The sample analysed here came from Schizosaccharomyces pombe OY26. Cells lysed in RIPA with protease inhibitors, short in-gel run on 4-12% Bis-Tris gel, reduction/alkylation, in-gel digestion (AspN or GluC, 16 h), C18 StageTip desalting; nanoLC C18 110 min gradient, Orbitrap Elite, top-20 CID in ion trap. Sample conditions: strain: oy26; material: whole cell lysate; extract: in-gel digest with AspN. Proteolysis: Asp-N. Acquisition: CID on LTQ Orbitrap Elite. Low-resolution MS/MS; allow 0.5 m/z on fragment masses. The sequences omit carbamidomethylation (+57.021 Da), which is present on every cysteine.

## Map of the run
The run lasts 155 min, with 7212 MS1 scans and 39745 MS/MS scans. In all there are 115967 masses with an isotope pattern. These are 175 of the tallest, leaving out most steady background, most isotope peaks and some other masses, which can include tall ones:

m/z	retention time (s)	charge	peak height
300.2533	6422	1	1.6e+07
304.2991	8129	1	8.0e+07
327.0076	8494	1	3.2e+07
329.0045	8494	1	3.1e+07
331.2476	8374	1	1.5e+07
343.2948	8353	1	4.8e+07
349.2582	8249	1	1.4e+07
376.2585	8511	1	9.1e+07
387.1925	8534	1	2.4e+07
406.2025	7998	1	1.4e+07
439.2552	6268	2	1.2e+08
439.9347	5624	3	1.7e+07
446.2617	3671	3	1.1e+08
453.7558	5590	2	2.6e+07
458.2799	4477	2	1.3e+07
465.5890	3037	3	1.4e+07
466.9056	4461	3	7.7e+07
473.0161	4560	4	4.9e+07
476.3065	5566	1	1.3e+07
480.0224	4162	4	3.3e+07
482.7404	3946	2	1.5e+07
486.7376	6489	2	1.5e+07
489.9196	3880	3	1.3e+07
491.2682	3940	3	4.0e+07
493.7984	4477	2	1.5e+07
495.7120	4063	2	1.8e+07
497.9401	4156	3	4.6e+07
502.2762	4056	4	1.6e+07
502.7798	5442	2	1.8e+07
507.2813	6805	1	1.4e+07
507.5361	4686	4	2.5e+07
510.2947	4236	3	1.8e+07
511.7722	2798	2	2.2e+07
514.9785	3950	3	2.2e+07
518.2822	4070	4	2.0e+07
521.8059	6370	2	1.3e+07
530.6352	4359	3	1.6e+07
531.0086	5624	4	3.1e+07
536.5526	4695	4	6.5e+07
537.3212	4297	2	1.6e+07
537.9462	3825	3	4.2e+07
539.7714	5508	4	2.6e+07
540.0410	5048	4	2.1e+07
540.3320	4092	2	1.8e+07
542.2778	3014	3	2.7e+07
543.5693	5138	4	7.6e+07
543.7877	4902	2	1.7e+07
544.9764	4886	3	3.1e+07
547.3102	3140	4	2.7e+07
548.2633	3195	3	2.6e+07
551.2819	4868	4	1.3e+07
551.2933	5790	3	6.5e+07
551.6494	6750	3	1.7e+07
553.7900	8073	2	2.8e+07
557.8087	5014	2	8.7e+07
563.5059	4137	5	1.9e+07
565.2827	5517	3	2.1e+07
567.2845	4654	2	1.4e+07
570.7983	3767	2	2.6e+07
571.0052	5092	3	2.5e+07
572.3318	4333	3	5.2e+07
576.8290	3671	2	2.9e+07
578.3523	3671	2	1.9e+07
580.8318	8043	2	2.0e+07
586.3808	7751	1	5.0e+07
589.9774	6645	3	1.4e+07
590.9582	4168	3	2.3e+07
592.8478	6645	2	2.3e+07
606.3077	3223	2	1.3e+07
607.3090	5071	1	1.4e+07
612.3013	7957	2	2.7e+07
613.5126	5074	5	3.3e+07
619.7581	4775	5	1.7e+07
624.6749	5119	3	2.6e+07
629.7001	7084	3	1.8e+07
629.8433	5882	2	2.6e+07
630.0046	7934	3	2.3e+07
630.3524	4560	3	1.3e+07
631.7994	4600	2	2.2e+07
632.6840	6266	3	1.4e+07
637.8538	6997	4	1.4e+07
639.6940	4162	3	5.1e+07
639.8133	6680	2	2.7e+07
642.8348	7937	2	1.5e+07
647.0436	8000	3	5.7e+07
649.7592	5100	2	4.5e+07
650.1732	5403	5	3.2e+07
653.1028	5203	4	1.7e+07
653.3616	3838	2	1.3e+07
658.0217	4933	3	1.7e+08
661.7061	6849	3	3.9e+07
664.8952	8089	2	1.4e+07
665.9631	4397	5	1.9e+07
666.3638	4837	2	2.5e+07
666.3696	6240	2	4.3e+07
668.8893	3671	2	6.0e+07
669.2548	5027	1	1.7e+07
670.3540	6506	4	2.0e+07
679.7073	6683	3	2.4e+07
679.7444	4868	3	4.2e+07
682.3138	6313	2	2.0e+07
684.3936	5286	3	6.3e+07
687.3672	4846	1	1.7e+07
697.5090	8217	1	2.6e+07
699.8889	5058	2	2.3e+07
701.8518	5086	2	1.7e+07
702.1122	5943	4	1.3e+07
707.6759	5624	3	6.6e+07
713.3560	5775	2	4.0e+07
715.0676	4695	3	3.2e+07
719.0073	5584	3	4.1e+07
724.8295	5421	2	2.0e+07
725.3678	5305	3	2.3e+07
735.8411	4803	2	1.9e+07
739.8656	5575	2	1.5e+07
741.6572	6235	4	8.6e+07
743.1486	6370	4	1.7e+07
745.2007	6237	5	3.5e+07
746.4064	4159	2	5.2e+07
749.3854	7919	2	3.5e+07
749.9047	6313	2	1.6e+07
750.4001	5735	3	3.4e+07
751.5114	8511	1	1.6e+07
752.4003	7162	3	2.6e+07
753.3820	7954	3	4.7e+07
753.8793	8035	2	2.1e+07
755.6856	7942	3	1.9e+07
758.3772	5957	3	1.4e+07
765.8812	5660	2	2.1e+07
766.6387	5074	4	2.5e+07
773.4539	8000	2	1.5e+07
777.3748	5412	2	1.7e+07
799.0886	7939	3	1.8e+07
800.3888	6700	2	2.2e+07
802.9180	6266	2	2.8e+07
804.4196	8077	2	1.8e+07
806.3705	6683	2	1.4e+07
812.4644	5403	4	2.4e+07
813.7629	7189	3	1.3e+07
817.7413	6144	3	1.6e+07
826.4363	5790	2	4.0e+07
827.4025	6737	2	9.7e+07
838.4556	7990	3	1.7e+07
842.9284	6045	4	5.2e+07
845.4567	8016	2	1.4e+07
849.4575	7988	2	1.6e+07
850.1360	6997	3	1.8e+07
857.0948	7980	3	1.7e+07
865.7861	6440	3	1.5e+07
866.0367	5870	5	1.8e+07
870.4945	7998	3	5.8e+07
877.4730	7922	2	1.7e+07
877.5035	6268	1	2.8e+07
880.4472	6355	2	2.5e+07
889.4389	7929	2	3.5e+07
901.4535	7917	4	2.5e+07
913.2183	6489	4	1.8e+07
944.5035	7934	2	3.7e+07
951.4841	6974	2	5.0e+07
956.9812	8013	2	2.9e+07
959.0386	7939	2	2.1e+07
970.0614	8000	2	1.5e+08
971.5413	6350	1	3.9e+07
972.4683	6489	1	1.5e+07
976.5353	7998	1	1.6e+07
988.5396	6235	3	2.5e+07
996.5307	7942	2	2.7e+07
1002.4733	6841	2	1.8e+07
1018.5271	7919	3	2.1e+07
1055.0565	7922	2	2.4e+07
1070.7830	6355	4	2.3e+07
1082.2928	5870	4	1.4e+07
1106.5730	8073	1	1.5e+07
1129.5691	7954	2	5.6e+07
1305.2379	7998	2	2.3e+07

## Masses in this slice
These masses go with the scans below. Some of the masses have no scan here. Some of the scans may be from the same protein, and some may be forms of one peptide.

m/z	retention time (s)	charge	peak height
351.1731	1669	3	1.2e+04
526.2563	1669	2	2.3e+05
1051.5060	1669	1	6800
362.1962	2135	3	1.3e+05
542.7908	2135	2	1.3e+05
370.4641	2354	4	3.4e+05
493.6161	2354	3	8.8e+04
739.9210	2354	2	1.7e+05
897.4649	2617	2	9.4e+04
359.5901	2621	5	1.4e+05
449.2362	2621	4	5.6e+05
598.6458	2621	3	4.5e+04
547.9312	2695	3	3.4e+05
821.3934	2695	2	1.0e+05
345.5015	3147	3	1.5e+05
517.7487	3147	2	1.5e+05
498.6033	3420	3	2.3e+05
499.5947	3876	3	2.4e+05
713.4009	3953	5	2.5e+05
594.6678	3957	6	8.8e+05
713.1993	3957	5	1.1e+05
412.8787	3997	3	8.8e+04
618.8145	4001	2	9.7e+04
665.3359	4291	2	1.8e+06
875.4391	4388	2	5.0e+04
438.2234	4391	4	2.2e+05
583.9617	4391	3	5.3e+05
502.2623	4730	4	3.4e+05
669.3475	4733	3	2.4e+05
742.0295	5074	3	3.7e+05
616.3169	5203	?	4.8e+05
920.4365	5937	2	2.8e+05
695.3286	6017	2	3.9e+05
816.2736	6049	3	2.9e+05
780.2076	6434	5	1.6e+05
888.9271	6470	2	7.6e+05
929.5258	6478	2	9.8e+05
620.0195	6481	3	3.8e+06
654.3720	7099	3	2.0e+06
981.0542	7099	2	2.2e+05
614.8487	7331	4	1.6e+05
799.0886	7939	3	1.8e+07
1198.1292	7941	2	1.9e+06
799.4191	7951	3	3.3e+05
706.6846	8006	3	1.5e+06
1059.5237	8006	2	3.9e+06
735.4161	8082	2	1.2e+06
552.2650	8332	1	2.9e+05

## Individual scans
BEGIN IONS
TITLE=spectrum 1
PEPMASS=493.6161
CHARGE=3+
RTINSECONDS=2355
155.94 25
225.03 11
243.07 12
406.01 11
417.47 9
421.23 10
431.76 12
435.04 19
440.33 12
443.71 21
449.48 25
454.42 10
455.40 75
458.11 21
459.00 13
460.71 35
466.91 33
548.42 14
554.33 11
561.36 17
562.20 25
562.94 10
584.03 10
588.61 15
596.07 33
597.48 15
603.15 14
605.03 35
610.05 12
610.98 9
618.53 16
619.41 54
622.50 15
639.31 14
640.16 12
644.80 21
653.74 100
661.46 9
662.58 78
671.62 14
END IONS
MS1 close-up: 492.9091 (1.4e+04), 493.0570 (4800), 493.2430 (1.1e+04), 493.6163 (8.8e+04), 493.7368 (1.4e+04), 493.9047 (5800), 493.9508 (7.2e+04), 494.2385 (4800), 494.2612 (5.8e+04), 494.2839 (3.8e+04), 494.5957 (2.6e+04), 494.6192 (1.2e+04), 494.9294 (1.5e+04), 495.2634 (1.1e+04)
First choice: DRFRGKHIILSH
Probability correct: 90%
Annotated peaks:
155.94,y1+
243.07,y2+
455.40,y11+++
449.48,b7++
662.58,b11++
610.05,b10-H2O++

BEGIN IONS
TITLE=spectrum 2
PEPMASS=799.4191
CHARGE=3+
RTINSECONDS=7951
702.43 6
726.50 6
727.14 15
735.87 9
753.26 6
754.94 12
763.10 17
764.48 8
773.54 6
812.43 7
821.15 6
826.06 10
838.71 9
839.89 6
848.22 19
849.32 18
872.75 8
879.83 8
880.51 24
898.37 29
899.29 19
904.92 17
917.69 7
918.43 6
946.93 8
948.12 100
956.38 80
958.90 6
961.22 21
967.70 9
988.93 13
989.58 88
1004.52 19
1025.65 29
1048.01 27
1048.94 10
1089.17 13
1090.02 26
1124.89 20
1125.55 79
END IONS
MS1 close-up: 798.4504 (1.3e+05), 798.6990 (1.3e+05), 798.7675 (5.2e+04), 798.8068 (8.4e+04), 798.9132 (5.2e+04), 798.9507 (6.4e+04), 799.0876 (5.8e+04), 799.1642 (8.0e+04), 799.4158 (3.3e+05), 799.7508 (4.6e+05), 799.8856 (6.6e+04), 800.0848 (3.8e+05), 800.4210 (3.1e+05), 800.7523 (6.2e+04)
First choice: DAAQKPEQVWEQ[Deamidated]IVAILEKAE
Probability correct: 35%
Other possibilities: DAAQ[Deamidated]KPEQVWEQIVAILEKAE [25%]; DAAQKPEQ[Deamidated]VWEQIVAILEKAE [25%]
The doubt is over which residue is modified.
Annotated peaks for the first candidate:
702.43,y6+
773.54,y7+
763.10,b13++
812.43,b14++
848.22,b15++
904.92,b16++
961.22,b17++
1025.65,b18++
1125.55,b20++

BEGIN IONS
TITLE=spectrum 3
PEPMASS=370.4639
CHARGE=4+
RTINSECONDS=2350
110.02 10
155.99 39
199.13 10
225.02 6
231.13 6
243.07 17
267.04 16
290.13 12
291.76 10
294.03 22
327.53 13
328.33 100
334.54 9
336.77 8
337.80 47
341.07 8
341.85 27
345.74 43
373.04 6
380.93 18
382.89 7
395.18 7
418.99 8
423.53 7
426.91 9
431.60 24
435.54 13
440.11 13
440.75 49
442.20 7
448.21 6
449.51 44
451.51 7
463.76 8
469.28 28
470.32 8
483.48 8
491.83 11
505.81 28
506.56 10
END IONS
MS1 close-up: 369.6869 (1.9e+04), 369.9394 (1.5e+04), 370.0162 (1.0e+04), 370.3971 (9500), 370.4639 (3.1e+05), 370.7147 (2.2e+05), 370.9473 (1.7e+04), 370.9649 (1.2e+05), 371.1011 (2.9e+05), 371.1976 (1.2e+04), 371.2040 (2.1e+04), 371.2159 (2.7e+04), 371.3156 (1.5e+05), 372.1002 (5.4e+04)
The same neutral mass as scan 1, at another charge and at about the same time. Shared peaks include scan 1's b7++, y1+ and y2+.
First choice: DRFRGKHIILSH
Probability correct: 99%
Annotated peaks:
155.99,y1+
243.07,y2+
469.28,y4+
291.76,y5++
418.99,b3+
380.93,b6++
449.51,b7++
505.81,b8++
337.80,b8+++
225.02,y2-H2O+
110.02,immonium H
470.32,y4+ isotope

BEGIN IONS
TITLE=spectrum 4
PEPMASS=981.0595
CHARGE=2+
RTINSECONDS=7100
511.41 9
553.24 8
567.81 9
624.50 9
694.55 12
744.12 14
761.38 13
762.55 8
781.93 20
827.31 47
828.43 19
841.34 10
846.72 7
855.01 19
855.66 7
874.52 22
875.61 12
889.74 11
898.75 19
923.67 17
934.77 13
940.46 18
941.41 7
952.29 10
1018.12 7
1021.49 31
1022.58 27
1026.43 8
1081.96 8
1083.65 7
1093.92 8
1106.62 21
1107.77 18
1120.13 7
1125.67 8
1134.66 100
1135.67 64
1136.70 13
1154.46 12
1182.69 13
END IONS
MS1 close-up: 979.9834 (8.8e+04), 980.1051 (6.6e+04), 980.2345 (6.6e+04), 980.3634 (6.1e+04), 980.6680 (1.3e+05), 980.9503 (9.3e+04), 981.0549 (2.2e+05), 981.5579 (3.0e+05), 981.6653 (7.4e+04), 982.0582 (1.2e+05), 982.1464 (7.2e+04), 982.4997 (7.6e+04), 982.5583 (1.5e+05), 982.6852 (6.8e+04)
First choice: GRILIAHLFLPSSVGFSF
Probability correct: 90%
Annotated peaks:
827.31,y8+
940.46,y9+
553.24,b5+
624.50,b6+
761.38,b7+
874.52,b8+
1021.49,b9+
511.41,b9++
1134.66,b10+
567.81,b10++
855.01,b16++
1106.62,a10+
762.55,b7+ isotope
828.43,y8+ isotope
875.61,b8+ isotope
941.41,y9+ isotope
1135.67,b10+ isotope

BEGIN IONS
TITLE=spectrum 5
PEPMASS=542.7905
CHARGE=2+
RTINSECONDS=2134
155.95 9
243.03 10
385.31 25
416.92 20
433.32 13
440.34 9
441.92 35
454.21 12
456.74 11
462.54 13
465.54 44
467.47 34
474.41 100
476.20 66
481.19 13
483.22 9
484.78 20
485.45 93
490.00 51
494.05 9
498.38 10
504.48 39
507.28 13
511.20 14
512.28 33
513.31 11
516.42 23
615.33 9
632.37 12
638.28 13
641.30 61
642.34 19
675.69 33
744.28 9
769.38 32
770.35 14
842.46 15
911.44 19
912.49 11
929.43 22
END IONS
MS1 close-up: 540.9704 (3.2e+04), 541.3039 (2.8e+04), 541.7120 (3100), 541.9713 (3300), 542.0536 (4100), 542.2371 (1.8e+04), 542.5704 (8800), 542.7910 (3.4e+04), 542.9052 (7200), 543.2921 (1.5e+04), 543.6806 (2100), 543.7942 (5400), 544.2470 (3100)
First choice: DSLKERISH
Probability correct: 99%
Annotated peaks:
155.95,y1+
243.03,y2+
512.28,y4+
641.30,y5+
769.38,y6+
385.31,y6++
441.92,y7++
485.45,y8++
842.46,b7+
929.43,b8+
911.44,b8-H2O+
513.31,y4+ isotope
642.34,y5+ isotope
770.35,y6+ isotope

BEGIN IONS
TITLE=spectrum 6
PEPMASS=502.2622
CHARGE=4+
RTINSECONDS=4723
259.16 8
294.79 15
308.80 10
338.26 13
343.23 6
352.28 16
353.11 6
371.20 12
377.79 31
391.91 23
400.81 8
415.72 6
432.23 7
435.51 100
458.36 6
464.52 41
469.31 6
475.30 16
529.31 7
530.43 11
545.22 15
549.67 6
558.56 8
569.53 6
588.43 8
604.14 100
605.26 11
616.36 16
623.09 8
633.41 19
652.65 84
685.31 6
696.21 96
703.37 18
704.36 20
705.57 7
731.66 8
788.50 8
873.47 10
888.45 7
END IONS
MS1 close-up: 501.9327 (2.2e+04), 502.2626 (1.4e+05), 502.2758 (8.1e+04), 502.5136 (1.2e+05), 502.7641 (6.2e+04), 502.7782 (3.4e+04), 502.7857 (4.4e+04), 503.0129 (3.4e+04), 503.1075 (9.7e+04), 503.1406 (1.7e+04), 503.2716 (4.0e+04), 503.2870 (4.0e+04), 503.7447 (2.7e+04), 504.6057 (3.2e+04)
First choice: DRCLASPPVEHWAKVLQ
Probability correct: 99%
Annotated peaks:
558.56,y5+
604.14,y10++
652.65,y11++
435.51,y11+++
696.21,y12++
464.52,y12+++
731.66,y13++
432.23,b3+
545.22,b4+
616.36,b5+
308.80,b5++
703.37,b6+
352.28,b6++
400.81,b7++
469.31,y4-H2O+
685.31,b6-H2O+
623.09,b11-H2O++
588.43,a5+

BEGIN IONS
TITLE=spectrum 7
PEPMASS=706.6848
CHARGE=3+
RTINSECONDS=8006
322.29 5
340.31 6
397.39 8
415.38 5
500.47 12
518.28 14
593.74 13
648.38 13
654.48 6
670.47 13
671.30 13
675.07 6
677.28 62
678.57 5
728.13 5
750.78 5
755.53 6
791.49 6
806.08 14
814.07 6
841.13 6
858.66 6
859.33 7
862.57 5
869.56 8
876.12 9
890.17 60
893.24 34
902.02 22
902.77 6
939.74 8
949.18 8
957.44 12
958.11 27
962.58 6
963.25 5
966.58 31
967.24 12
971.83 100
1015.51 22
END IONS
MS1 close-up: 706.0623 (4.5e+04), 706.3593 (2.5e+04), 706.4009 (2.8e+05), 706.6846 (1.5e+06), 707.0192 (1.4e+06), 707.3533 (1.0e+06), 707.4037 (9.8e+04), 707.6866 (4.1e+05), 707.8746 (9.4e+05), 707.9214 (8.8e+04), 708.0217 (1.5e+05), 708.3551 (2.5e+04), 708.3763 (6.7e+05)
First choice: DAESSGVFGFLQALEKVYSA
Probability correct: 90%
Annotated peaks:
340.31,y3+
858.66,y16++
902.02,y17++
966.58,y18++
397.39,b8++
890.17,b17++
971.83,b18++
791.49,y7-H2O+
862.57,y8-H2O+
654.48,y12-H2O++
806.08,y15-H2O++
893.24,y17-H2O++
957.44,y18-H2O++
962.58,b18-H2O++

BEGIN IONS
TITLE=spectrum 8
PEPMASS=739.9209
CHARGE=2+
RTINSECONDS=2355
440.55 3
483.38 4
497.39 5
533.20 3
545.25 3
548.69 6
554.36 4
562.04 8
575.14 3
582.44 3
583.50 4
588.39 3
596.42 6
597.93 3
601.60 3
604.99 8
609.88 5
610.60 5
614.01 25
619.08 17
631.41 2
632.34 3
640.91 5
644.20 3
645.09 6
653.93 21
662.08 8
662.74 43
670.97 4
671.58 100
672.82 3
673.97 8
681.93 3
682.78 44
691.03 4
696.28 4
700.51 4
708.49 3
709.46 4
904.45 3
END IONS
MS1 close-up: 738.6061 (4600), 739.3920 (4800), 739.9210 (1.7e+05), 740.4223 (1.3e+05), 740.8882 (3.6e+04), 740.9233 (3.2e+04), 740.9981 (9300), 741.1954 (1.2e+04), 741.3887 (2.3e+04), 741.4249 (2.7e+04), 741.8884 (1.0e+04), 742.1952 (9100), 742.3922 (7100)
First choice: DRFRGKHIILSH
Probability correct: 99%
Annotated peaks:
582.44,y5+
904.45,y8+
682.78,y11++
632.34,b5+
619.08,b10++
662.74,b11++

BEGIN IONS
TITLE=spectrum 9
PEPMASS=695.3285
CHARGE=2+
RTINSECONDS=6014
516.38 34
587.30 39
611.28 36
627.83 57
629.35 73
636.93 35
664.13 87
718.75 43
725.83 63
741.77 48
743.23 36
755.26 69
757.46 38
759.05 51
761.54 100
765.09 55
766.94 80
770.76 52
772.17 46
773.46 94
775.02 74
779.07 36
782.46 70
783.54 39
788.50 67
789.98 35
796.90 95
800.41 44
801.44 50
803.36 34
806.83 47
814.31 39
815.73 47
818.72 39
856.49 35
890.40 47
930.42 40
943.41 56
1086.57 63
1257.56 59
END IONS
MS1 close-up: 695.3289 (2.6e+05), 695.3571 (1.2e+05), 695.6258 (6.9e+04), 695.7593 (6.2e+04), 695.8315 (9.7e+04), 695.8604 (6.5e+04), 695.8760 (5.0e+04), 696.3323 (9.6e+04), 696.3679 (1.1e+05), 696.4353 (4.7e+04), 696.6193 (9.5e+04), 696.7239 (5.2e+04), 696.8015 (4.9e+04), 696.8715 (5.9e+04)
First choice: DSPSLENSLSNLN
Probability correct: 90%
Annotated peaks:
761.54,y7+
890.40,y8+
629.35,b6+
743.23,b7+
943.41,b9+
1257.56,b12+
611.28,b6-H2O+

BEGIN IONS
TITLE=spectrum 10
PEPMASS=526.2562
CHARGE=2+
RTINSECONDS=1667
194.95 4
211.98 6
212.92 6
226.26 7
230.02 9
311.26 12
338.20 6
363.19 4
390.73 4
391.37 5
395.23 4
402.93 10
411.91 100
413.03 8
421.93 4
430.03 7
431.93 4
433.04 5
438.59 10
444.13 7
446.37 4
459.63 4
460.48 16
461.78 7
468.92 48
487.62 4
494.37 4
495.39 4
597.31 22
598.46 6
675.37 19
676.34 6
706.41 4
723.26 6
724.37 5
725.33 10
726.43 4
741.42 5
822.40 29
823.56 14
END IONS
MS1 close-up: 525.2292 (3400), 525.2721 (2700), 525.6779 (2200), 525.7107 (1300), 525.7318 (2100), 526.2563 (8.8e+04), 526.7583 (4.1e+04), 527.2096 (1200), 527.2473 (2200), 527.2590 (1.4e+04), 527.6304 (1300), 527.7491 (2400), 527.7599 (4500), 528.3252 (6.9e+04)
First choice: DNPKSKAYE
Probability correct: 99%
Annotated peaks:
311.26,y2+
597.31,y5+
725.33,y6+
363.19,y6++
822.40,y7+
411.91,y7++
468.92,y8++
230.02,b2+
741.42,b7+
402.93,y7-H2O++
211.98,b2-H2O+
598.46,y5+ isotope
726.43,y6+ isotope
823.56,y7+ isotope

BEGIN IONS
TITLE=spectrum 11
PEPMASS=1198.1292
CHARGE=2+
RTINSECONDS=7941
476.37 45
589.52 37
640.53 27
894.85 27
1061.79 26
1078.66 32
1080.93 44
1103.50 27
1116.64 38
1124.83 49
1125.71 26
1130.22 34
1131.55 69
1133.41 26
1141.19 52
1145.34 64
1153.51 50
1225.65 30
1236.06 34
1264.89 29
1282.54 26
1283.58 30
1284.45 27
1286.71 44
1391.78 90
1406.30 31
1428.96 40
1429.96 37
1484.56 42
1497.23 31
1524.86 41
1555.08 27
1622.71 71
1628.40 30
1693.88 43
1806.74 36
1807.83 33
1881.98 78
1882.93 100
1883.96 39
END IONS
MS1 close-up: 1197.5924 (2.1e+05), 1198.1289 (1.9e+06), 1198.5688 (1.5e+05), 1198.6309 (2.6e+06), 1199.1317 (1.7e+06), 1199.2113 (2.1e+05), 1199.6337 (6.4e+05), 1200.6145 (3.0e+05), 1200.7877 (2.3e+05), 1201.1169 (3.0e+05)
First choice: DAAQKPEQVWEQIVAILEKAE
Probability correct: 90%
Annotated peaks:
476.37,y4+
589.52,y5+
1428.96,y12+
1881.98,y16+
1153.51,b10+
1282.54,b11+
1622.71,b14+
1693.88,b15+
1806.74,b16+
1124.83,b20++
1225.65,y11-NH3+
1429.96,y12+ isotope
1807.83,b16+ isotope
1882.93,y16+ isotope

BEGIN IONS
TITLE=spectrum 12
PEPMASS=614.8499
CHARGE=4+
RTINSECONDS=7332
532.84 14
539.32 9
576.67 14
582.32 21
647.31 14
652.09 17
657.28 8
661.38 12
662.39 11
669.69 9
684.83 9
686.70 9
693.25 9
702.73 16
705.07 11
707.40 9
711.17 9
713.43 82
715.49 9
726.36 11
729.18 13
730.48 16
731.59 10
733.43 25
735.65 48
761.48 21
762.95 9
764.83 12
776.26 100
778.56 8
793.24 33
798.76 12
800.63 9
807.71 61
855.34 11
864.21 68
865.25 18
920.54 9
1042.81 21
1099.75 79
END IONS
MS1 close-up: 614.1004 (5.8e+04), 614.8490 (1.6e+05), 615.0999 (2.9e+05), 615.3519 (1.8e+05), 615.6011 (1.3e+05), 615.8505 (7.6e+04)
First choice: DGFPRTVVQAEKLTALLDELKL
Probability correct: 99%
Annotated peaks:
730.48,y6+
729.18,y13++
793.24,y14++
807.71,b15++
864.21,b16++
920.54,b17++
1042.81,b19++
776.26,b21+++
657.28,b6-NH3+
713.43,y19+++ or y6-NH3+
731.59,y6+ isotope

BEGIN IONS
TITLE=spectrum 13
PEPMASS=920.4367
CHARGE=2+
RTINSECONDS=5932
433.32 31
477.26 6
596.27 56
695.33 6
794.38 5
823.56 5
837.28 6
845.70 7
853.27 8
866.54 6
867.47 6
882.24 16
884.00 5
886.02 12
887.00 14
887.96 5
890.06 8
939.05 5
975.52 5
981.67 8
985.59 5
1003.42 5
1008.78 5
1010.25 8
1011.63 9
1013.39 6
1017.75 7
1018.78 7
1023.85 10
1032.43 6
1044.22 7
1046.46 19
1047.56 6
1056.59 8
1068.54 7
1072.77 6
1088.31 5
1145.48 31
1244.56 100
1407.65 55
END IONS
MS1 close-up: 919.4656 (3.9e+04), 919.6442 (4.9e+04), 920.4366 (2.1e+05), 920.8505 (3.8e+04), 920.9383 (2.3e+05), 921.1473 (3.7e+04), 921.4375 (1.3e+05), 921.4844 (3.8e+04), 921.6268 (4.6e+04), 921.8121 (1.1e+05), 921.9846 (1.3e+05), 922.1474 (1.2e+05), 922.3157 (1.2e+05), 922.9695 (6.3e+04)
First choice: DYITEHSSLVVYPTDT
Probability correct: 90%
Annotated peaks:
433.32,y4+
596.27,y5+
695.33,y6+
794.38,y7+
1046.46,b9+
1145.48,b10+
1244.56,b11+
1407.65,b12+
1047.56,b9+ isotope

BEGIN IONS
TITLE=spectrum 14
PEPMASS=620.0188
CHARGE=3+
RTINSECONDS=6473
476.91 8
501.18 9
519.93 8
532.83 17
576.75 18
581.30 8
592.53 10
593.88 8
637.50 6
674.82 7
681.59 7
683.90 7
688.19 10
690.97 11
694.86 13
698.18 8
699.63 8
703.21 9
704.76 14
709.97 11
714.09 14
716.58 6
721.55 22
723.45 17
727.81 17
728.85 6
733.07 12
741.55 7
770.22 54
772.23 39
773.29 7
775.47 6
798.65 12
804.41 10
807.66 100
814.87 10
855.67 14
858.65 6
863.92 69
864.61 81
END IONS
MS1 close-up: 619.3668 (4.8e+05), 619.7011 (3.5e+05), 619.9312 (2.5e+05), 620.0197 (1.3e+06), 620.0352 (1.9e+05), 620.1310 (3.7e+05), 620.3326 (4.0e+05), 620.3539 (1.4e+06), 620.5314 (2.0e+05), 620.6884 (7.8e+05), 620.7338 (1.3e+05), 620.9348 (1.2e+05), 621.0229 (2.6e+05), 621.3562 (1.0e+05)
First choice: DGFPRTVVQAEKLTALL
Probability correct: 99%
Annotated peaks:
858.65,y8+
770.22,y14++
772.23,b14++
807.66,b15++
863.92,b16++
721.55,b13++ or y13++

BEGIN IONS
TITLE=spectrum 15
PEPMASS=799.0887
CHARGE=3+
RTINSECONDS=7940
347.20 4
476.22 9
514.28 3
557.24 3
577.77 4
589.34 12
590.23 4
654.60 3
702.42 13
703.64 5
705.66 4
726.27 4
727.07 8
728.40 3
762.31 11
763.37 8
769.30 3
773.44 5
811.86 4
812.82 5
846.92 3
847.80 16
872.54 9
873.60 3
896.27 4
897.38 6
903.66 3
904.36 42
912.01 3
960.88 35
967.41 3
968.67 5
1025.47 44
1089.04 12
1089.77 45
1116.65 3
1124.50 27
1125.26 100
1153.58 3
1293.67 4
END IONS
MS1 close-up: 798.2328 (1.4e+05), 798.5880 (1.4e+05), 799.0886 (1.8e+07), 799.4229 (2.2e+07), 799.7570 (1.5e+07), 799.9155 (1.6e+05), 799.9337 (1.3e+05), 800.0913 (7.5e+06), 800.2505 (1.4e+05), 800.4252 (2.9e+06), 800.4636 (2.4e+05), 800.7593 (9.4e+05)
The same neutral mass as scan 11, in a different charge state and at about the same time. The peaks in common include that scan's b10+, b20++, y4+ and y5+.
First choice: DAAQKPEQVWEQIVAILEKAE
Probability correct: 99%
Annotated peaks:
347.20,y3+
476.22,y4+
589.34,y5+
702.42,y6+
773.44,y7+
872.54,y8+
557.24,y10++
514.28,b5+
967.41,b9+
1153.58,b10+
577.77,b10++
762.31,b13++
811.86,b14++
847.80,b15++
904.36,b16++
960.88,b17++
1025.47,b18++
1089.04,b19++
1124.50,b20++
968.67,y9-NH3+
590.23,y5+ isotope
873.60,y8+ isotope

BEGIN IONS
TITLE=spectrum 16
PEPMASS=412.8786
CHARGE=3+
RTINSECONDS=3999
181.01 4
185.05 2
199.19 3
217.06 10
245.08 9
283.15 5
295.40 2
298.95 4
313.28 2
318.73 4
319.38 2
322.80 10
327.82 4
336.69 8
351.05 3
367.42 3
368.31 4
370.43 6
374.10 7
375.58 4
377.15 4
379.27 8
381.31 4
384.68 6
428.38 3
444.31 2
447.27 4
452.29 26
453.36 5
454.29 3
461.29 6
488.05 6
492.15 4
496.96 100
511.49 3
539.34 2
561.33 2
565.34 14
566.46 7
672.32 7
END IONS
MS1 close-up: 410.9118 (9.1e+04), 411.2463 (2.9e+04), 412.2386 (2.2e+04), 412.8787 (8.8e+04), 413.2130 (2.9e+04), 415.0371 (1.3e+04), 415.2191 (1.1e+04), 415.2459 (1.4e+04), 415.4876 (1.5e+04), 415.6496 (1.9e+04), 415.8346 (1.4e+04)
First choice: DEAREALAKFS
Probability correct: 99%
Annotated peaks:
381.31,y3+
452.29,y4+
565.34,y5+
283.15,y5++
318.73,y6++
461.29,y8++
496.96,y9++
561.33,y10++
245.08,b2+
672.32,b6+
336.69,b6++
217.06,a2+
453.36,y4+ isotope

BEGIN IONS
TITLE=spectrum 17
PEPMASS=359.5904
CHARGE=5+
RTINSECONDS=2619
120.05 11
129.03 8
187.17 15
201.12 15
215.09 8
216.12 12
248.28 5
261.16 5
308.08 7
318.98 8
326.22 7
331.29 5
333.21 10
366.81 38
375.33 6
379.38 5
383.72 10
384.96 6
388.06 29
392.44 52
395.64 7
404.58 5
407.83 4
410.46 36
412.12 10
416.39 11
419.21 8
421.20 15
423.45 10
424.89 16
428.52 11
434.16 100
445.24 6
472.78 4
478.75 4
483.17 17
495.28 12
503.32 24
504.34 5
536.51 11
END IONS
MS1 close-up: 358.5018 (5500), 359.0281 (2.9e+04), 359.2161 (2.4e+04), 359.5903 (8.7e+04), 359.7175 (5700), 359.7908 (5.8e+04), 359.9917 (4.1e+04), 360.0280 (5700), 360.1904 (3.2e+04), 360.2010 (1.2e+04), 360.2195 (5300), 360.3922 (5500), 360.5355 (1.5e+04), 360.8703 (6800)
First choice: DLFKSRGRHMAFSKN
Probability correct: 85%
Annotated peaks:
261.16,y2+
495.28,y4+
366.81,b9+++
410.46,b10+++
434.16,b11+++
483.17,b12+++
201.12,a2+
120.05,immonium F

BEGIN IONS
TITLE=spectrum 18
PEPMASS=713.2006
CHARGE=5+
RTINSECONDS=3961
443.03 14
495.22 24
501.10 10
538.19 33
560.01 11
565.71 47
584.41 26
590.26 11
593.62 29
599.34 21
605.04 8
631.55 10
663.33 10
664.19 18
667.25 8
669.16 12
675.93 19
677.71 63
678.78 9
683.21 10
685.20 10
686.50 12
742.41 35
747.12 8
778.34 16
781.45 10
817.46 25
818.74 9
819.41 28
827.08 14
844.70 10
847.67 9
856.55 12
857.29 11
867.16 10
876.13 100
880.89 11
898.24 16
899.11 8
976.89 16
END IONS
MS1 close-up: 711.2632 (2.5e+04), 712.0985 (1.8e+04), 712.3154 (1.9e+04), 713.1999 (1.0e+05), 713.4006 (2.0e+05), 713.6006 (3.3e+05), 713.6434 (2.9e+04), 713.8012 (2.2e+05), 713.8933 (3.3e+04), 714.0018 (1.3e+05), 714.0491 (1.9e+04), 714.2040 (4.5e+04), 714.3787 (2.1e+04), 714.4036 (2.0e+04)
First choice: DALRKRLVTYHEQTTPVVEFYKKKGKWAAV
Probability correct: 90%
Annotated peaks:
827.08,y14++
976.89,y17++
584.41,b5+
677.71,b11++
856.55,b14++
605.04,b15+++

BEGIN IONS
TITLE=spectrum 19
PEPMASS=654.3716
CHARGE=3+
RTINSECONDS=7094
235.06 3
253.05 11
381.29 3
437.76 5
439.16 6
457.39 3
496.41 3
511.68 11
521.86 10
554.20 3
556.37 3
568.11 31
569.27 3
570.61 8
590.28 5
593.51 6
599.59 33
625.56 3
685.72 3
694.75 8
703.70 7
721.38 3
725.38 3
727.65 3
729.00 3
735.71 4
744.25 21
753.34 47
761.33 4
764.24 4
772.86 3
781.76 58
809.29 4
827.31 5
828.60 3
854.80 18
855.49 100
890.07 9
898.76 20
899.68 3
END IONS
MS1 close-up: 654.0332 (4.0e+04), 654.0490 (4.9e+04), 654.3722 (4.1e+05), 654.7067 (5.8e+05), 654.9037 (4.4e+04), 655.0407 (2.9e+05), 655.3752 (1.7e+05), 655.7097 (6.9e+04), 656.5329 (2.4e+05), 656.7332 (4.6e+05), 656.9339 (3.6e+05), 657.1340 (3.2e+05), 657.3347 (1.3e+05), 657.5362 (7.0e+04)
Same neutral mass as scan 4, in a different charge state and at about the same time. Recurring here: scan 4's b9++, b10++, b16++ and y8+.
First choice: GRILIAHLFLPSSVGFSF
Probability correct: 99%
Annotated peaks:
253.05,y2+
556.37,y5+
827.31,y8+
381.29,b7++
437.76,b8++
511.68,b9++
568.11,b10++
753.34,b14++
781.76,b15++
855.49,b16++
570.61,b16+++
898.76,b17++
599.59,b17+++
235.06,y2-H2O+
439.16,y4-H2O+

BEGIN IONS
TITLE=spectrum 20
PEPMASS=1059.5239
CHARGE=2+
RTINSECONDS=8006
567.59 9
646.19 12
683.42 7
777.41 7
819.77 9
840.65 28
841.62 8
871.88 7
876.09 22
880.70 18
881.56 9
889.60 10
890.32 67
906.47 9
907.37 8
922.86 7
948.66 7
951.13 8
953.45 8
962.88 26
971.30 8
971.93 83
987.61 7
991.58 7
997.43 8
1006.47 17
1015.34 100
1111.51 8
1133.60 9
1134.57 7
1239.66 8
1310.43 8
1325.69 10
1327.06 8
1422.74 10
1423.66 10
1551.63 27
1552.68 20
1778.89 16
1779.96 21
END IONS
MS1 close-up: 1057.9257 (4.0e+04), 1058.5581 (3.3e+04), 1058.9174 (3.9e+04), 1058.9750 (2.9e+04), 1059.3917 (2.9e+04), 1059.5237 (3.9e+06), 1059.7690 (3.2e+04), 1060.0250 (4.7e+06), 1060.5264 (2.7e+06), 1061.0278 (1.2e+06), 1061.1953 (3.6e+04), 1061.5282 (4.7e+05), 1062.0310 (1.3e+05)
First choice: DAESSGVFGFLQALEKVYSA
Probability correct: 99%
Annotated peaks:
567.59,y5+
880.70,y8+
1325.69,y12+
646.19,b7+
997.43,b10+
1422.74,b14+
1551.63,b15+
840.65,b16++
1778.89,b17+
890.32,b17++
971.93,b18++
1015.34,b19++
991.58,y9-NH3+
777.41,y14-H2O++
881.56,y8+ isotope
1423.66,b14+ isotope
1552.68,b15+ isotope
1779.96,b17+ isotope

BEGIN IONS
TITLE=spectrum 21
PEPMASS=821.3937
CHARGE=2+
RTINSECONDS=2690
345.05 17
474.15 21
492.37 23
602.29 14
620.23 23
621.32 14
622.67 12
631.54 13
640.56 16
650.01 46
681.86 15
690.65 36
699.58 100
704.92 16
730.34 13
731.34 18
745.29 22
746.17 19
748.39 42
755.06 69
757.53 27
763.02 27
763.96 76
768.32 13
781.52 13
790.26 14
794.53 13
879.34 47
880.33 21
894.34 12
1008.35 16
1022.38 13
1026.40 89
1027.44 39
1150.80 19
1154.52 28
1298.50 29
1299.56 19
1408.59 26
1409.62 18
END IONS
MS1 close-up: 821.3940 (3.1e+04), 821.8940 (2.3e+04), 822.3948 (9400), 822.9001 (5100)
First choice: DEVGSKFMQKEESK
Probability correct: 99%
Annotated peaks:
620.23,y5+
748.39,y6+
879.34,y7+
1026.40,y8+
1154.52,y9+
1298.50,y11+
650.01,y11++
699.58,y12++
763.96,y13++
894.34,b8+
1022.38,b9+
1408.59,b12+
704.92,b12++
345.05,y3-H2O+
474.15,y4-H2O+
602.29,y5-H2O+
730.34,y6-H2O+
731.34,y6-NH3+
1008.35,y8-H2O+
745.29,b7-H2O+
880.33,y7+ isotope
1027.44,y8+ isotope
1299.56,y11+ isotope
1409.62,b12+ isotope

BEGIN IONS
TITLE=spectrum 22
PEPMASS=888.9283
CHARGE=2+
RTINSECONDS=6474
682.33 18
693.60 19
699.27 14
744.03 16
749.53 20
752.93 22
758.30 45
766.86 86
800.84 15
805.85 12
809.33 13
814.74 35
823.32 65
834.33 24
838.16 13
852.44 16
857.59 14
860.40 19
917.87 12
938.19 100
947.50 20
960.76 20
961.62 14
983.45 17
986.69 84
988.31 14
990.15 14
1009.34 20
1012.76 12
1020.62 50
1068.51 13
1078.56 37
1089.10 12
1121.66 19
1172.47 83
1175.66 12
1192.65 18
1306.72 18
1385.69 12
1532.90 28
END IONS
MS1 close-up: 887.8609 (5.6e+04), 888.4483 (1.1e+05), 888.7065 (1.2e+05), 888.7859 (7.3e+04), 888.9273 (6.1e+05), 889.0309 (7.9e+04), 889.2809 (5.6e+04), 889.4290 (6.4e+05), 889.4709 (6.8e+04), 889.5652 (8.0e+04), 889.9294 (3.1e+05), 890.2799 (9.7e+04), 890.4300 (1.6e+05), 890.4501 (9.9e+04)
First choice: DEILNNPECKN[Deamidated]GFIL
Probability correct: 95%
Annotated peaks:
852.44,y7+
1078.56,y9+
1192.65,y10+
1306.72,y11+
1532.90,y13+
699.27,b6+
1385.69,b12+
693.60,b12++
1175.66,y10-NH3+
682.33,b6-NH3+
1068.51,b9-NH3+
766.86,y13++ or b13++

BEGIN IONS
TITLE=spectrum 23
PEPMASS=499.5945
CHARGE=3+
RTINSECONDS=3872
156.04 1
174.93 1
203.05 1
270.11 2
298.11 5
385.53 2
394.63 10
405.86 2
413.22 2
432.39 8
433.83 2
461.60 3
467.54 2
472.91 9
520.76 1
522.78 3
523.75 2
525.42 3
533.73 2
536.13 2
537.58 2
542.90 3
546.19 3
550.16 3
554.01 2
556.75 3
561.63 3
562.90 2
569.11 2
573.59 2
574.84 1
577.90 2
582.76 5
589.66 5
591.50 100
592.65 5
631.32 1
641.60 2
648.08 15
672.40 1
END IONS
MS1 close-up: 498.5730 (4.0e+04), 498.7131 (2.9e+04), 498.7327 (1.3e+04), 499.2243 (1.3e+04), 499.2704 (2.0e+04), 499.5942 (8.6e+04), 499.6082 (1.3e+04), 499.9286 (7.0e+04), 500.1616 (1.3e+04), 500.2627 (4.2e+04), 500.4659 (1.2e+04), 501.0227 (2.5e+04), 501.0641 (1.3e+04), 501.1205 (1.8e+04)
First choice: DSLPDSLKERISH
Probability correct: 99%
Annotated peaks:
542.90,y9++
591.50,y10++
394.63,y10+++
648.08,y11++
432.39,y11+++
298.11,b3-H2O+

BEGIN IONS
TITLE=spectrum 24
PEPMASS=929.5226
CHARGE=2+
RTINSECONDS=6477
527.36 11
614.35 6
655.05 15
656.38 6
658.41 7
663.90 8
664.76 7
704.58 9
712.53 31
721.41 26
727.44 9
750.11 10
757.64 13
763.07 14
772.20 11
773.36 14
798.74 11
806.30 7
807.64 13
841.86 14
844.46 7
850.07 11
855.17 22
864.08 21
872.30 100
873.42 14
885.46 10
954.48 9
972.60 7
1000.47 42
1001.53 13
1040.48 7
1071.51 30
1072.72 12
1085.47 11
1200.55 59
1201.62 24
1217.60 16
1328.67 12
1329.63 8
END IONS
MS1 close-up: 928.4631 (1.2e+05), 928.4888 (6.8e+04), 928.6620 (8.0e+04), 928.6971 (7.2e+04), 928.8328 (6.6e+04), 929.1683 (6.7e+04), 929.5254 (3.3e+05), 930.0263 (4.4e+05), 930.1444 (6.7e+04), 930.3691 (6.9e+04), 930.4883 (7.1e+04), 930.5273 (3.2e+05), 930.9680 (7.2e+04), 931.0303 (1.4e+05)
First choice: DGFPRTVVQAEKLTALL
Probability correct: 99%
Annotated peaks:
658.41,y6+
1085.47,y10+
773.36,b7+
1000.47,b9+
1071.51,b10+
1200.55,b11+
1328.67,b12+
864.08,b16++
656.38,b6-H2O+
844.46,a8+
972.60,a9+
712.53,y13-H2O++ or b13-H2O++
721.41,y13++ or b13++
872.30,b8+ or y16++
1001.53,b9+ isotope
1201.62,b11+ isotope
1329.63,b12+ isotope

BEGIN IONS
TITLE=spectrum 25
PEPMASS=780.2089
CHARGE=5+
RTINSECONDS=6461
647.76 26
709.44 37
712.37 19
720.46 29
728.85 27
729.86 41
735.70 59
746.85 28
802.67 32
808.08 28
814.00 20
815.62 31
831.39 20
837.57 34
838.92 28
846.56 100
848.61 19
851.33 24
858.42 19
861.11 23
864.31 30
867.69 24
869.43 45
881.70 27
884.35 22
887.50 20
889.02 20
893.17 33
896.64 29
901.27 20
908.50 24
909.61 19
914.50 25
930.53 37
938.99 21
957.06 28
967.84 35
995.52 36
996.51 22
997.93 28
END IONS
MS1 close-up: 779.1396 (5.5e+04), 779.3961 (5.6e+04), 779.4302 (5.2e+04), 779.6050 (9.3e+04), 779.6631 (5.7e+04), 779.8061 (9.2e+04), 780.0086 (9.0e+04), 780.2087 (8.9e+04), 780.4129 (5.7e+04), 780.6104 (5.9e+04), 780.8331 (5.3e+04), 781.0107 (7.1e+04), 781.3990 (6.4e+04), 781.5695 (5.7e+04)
First choice: DAEAWKNVIFKIKPSSFGNASFYNAISAATRSKQF at M+3
Probability correct: 85%
Annotated peaks:
837.57,y7+
908.50,y8+
995.52,y9+
802.67,y14++
914.50,b8+
735.70,b20+++
996.51,y9+ isotope

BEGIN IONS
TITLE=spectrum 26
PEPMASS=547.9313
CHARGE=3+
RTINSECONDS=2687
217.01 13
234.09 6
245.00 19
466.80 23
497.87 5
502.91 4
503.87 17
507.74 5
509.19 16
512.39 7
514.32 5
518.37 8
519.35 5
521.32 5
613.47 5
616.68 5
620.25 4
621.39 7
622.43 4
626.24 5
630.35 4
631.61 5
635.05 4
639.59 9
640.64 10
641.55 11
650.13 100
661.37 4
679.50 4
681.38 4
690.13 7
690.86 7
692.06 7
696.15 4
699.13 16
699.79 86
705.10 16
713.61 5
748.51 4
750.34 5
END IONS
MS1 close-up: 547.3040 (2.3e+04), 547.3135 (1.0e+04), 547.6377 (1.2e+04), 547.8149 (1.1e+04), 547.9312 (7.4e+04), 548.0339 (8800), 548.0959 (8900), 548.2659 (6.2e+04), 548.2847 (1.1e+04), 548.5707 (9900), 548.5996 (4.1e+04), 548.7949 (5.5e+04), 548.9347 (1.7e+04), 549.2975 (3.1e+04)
The same neutral mass as scan 21, at another charge and at about the same time. The peaks in common include scan 21's b12++, y5+, y11++ and y12++.
First choice: DEVGSKFMQKEESK
Probability correct: 99%
Annotated peaks:
234.09,y2+
620.25,y5+
621.39,y10++
650.13,y11++
699.79,y12++
466.80,y12+++
245.00,b2+
705.10,b12++
217.01,a2+ or y2-NH3+
640.64,b11++ or y11-H2O++

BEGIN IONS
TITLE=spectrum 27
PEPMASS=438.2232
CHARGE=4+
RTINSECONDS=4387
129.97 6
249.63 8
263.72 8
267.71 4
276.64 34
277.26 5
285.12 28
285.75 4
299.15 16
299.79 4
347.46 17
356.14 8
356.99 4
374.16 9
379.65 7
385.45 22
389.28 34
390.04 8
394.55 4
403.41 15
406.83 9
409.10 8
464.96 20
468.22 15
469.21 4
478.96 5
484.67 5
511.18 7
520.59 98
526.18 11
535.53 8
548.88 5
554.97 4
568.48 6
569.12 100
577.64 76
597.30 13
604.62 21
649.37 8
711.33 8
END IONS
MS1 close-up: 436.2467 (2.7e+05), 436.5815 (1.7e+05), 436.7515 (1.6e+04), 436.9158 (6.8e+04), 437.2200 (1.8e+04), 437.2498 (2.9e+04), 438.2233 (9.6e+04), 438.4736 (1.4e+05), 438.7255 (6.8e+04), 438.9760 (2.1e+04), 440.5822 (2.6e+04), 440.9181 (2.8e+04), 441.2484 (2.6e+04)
First choice: DHSWANYVKVNKAFA
Probability correct: 90%
Annotated peaks:
649.37,y6+
389.28,y7++
520.59,y9++
577.64,y10++
385.45,y10+++
409.10,y11+++
526.18,b4+
263.72,b4++
597.30,b5+
299.15,b5++
711.33,b6+
356.14,b6++

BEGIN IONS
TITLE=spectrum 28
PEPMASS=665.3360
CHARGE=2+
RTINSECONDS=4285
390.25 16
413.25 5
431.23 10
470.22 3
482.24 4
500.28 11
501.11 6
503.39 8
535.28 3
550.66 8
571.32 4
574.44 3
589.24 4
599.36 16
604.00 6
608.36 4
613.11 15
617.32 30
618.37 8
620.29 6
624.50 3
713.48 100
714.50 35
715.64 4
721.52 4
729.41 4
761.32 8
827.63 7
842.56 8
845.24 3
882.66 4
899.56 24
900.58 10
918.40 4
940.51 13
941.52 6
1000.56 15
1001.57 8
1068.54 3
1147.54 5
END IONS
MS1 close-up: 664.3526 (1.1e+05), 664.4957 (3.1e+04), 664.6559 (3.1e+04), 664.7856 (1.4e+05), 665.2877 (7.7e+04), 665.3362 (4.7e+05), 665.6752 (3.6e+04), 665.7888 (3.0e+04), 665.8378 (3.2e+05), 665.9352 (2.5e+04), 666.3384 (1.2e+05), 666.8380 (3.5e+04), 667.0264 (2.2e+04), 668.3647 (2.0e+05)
First choice: DDVTGEPLIQRS
Probability correct: 99%
Annotated peaks:
390.25,y3+
503.39,y4+
713.48,y6+
842.56,y7+
899.56,y8+
1000.56,y9+
431.23,b4+
617.32,b6+
940.51,b9+
1068.54,b10+
613.11,b11++
413.25,b4-H2O+
470.22,b5-H2O+
618.37,b6+ isotope
714.50,y6+ isotope
900.58,y8+ isotope
941.52,b9+ isotope
1001.57,y9+ isotope

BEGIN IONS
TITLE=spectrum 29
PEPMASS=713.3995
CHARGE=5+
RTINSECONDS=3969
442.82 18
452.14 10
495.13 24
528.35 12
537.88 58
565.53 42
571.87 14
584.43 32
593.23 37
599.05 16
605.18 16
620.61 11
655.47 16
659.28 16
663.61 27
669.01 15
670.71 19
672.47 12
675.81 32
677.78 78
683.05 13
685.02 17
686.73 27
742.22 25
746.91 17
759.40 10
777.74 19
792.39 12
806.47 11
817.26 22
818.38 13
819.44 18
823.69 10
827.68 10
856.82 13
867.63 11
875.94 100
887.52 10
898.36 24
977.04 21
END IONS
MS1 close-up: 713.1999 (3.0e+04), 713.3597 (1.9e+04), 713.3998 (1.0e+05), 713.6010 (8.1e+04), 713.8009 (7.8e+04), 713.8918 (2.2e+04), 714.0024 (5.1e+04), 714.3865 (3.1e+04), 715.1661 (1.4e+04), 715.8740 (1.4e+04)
First choice: DALRKRLVTYHEQTTPVVEFYKKKGKWAAV at M+1
Probability correct: 30%
Annotated peaks:
759.40,y7+
887.52,y8+
663.61,y11++
875.94,y15++
977.04,y17++
584.43,b5+
677.78,b11++

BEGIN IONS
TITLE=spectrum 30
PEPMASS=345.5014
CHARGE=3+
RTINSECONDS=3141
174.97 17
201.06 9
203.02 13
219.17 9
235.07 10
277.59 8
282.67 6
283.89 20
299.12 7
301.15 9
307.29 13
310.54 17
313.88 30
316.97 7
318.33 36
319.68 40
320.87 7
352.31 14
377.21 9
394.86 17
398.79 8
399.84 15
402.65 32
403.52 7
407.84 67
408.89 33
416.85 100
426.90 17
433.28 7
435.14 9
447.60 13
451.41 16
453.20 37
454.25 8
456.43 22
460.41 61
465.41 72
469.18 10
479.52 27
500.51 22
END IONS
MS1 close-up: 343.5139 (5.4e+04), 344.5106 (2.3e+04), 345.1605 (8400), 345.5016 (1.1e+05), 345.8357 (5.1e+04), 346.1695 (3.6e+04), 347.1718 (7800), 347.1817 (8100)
First choice: DSEHLPHIS
Probability correct: 99%
Annotated peaks:
219.17,y2+
453.20,y4+
283.89,y5++
352.31,y6++
416.85,y7++
460.41,y8++
203.02,b2+
469.18,b4+
235.07,b4++
465.41,b8++
282.67,b5-H2O++
174.97,a2+
454.25,y4+ isotope

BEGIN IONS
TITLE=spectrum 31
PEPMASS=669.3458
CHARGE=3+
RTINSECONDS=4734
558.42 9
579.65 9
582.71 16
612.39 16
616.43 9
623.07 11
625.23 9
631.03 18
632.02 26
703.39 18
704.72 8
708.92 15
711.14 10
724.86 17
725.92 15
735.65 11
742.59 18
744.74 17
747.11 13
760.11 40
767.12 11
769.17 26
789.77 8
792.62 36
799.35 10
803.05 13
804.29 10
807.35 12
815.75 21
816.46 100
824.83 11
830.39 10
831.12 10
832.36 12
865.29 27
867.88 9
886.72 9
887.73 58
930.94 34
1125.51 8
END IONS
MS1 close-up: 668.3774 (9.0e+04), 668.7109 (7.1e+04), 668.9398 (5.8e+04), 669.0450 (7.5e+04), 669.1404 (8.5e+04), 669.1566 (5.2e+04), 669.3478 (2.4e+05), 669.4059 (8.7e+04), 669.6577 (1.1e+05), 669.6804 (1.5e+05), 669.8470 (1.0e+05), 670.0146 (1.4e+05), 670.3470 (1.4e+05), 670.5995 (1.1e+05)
Same neutral mass as scan 6, at another charge and at about the same time. Recurring here: that scan's b5+, b6+ and y5+.
First choice: DRCLASPPVEHWAKVLQ
Probability correct: 99%
Annotated peaks:
558.42,y5+
867.88,y15++
616.43,b5+
703.39,b6+
1125.51,b10+
632.02,b11++
724.86,b12++
760.11,b13++
930.94,b16++

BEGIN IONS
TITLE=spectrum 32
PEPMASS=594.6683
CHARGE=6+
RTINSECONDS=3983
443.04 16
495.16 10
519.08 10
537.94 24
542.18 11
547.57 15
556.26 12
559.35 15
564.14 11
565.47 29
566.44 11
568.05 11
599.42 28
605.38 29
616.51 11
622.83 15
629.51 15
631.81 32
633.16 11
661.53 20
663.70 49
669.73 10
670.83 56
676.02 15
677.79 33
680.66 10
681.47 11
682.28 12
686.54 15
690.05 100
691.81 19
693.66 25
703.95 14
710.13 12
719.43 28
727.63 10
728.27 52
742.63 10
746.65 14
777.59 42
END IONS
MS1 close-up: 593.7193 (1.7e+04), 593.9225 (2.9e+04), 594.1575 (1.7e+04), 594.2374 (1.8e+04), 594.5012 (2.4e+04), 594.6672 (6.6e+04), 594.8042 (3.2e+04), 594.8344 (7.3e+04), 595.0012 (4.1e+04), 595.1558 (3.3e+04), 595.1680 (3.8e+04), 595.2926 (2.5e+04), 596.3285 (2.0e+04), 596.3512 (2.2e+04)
First choice: DALRKRLVTYHEQTTPVVEFYKKKGKWAAV at M+1
Probability correct: 85%
Annotated peaks:
777.59,y13++
677.79,b11++

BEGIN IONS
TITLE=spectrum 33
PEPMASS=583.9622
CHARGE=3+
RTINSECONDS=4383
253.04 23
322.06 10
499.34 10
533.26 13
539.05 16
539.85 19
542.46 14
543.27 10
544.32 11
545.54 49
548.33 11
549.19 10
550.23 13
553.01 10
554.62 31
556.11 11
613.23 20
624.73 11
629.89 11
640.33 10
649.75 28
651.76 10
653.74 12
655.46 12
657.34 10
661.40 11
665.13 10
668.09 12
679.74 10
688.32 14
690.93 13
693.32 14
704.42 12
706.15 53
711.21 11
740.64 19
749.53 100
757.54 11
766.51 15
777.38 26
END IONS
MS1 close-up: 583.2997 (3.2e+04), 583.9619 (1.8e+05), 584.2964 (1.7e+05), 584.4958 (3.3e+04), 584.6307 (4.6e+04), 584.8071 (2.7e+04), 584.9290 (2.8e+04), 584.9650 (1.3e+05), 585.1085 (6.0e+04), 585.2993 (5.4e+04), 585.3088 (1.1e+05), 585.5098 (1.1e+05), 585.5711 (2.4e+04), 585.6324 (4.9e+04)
First choice: DHSWANYVKVNKAFA
Probability correct: 99%
Annotated peaks:
550.23,y5+
777.38,y7+
706.15,y12++
749.53,y13++
545.54,y14+++
253.04,b2+
711.21,b6+
757.54,b13++
554.62,b14+++
533.26,y5-NH3+
322.06,b3-H2O+

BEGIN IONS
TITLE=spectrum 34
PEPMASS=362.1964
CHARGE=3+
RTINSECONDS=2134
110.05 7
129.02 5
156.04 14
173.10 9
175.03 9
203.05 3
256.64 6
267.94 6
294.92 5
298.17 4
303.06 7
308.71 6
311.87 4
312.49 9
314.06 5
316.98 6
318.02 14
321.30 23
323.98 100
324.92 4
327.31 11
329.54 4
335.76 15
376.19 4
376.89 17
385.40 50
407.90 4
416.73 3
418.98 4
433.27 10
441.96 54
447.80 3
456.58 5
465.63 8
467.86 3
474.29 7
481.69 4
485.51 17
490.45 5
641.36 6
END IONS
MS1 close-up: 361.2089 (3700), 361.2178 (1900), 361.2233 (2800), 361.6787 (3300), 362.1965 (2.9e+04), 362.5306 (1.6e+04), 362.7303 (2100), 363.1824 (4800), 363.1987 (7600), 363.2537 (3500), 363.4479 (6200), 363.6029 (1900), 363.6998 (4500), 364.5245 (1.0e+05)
The same neutral mass as scan 5, in a different charge state and at about the same time. Shared peaks include scan 5's y1+, y5+, y6++, y7++ and y8++.
First choice: DSLKERISH
Probability correct: 99%
Annotated peaks:
156.04,y1+
256.64,y4++
641.36,y5+
321.30,y5++
385.40,y6++
441.96,y7++
485.51,y8++
323.98,y8+++
203.05,b2+
465.63,b8++
298.17,b3-H2O+
175.03,a2+
110.05,immonium H

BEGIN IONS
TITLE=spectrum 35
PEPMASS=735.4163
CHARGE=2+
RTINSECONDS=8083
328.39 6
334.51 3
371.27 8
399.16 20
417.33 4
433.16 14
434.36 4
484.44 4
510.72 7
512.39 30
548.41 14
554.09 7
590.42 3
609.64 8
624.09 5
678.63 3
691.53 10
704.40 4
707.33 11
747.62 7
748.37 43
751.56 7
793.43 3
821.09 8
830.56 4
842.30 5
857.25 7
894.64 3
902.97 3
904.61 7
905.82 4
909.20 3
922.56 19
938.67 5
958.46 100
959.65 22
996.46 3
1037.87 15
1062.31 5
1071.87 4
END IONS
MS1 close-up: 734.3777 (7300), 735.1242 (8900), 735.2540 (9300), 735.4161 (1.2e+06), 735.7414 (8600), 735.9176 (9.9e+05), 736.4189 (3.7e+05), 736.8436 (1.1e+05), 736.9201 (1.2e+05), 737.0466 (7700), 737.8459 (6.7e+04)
First choice: DVIALPISIDPGFI
Probability correct: 99%
Annotated peaks:
433.16,y4+
548.41,y5+
748.37,y7+
958.46,y9+
328.39,b3+
399.16,b4+
512.39,b5+
922.56,b9+
1037.87,b10+
704.40,b7-H2O+
904.61,b9-H2O+
371.27,a4+
484.44,a5+
894.64,a9+
434.36,y4+ isotope
959.65,y9+ isotope

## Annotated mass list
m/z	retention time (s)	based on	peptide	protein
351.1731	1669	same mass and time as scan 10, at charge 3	DNPKSKAYE	SPAC2E11.16c
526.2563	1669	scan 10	DNPKSKAYE	SPAC2E11.16c
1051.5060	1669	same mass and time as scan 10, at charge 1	DNPKSKAYE	SPAC2E11.16c
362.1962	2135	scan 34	DSLKERISH	SPAC2E11.16c
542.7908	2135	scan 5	DSLKERISH	SPAC2E11.16c
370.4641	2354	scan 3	DRFRGKHIILSH	SPAC2E11.16c
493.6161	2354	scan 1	DRFRGKHIILSH	SPAC2E11.16c
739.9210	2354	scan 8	DRFRGKHIILSH	SPAC2E11.16c
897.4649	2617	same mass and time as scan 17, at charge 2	DLFKSRGRHMAFSKN	SPAC2E11.16c
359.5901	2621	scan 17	DLFKSRGRHMAFSKN	SPAC2E11.16c
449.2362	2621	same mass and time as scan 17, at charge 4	DLFKSRGRHMAFSKN	SPAC2E11.16c
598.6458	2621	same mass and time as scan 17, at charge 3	DLFKSRGRHMAFSKN	SPAC2E11.16c
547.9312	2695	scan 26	DEVGSKFMQKEESK	SPAC2E11.16c
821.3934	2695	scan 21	DEVGSKFMQKEESK	SPAC2E11.16c
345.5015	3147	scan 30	DSEHLPHIS	SPAC2E11.16c
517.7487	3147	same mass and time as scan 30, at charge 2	DSEHLPHIS	SPAC2E11.16c
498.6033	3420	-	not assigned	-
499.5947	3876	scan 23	DSLPDSLKERISH	SPAC2E11.16c
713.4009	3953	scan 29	DALRKRLVTYHEQTTPVVEFYKKKGKWAAV at M+1 (only a guess)	adk1, if the peptide is right
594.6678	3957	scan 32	DALRKRLVTYHEQTTPVVEFYKKKGKWAAV at M+1	adk1
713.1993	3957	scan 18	DALRKRLVTYHEQTTPVVEFYKKKGKWAAV	adk1
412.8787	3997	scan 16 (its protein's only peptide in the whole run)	DEAREALAKFS	prp19 (rests on one peptide)
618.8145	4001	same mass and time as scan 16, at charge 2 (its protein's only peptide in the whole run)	DEAREALAKFS	prp19 (rests on one peptide)
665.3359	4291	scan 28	DDVTGEPLIQRS	adk1
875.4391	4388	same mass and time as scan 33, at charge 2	DHSWANYVKVNKAFA	SPAC2E11.16c
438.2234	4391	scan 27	DHSWANYVKVNKAFA	SPAC2E11.16c
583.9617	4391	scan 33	DHSWANYVKVNKAFA	SPAC2E11.16c
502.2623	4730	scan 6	DRCLASPPVEHWAKVLQ	SPAC2E11.16c
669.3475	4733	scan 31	DRCLASPPVEHWAKVLQ	SPAC2E11.16c
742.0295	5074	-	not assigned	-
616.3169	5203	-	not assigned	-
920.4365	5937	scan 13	DYITEHSSLVVYPTDT	SPAC2E11.16c
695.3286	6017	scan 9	DSPSLENSLSNLN	SPAC2E11.16c
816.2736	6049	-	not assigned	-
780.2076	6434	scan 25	DAEAWKNVIFKIKPSSFGNASFYNAISAATRSKQF at M+3	SPAC2E11.16c
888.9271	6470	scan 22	DEILNNPECKN[Deamidated]GFIL	adk1
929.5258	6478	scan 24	DGFPRTVVQAEKLTALL	adk1
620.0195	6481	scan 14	DGFPRTVVQAEKLTALL	adk1
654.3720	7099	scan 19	GRILIAHLFLPSSVGFSF	SPAC2E11.16c
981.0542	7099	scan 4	GRILIAHLFLPSSVGFSF	SPAC2E11.16c
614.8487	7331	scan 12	DGFPRTVVQAEKLTALLDELKL	adk1
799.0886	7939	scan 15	DAAQKPEQVWEQIVAILEKAE	adk1
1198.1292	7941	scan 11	DAAQKPEQVWEQIVAILEKAE	adk1
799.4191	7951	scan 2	DAAQKPEQVWEQ[Deamidated]IVAILEKAE (site uncertain)	adk1
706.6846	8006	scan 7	DAESSGVFGFLQALEKVYSA	SPAC2E11.16c
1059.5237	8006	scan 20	DAESSGVFGFLQALEKVYSA	SPAC2E11.16c
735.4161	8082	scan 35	DVIALPISIDPGFI	SPAC2E11.16c
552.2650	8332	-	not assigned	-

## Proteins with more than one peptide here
- Scans 1, 3, 4, 5, 6, 7, 8, 9, 10, 13, 17, 19, 20, 21, 23, 25, 26, 27, 30, 31, 33, 34 and 35: 15 peptides of Putative alpha,alpha-trehalose-phosphate synthase [UDP-forming] 106 kDa subunit (SPAC2E11.16c, O14081). These scans cover residues 2-19, 25-38, 104-131, 191-225, 239-267, 291-314, 420-462, 504-512 and 925-944 of its 944 residues.
- Scans 2, 11, 12, 14, 15, 18, 22, 24, 28 and 32: 6 peptides of Adenylate kinase (adk1, P33075). These scans cover residues 73-109, 154-165 and 170-220 of its 220 residues. Scan 29 may belong here too.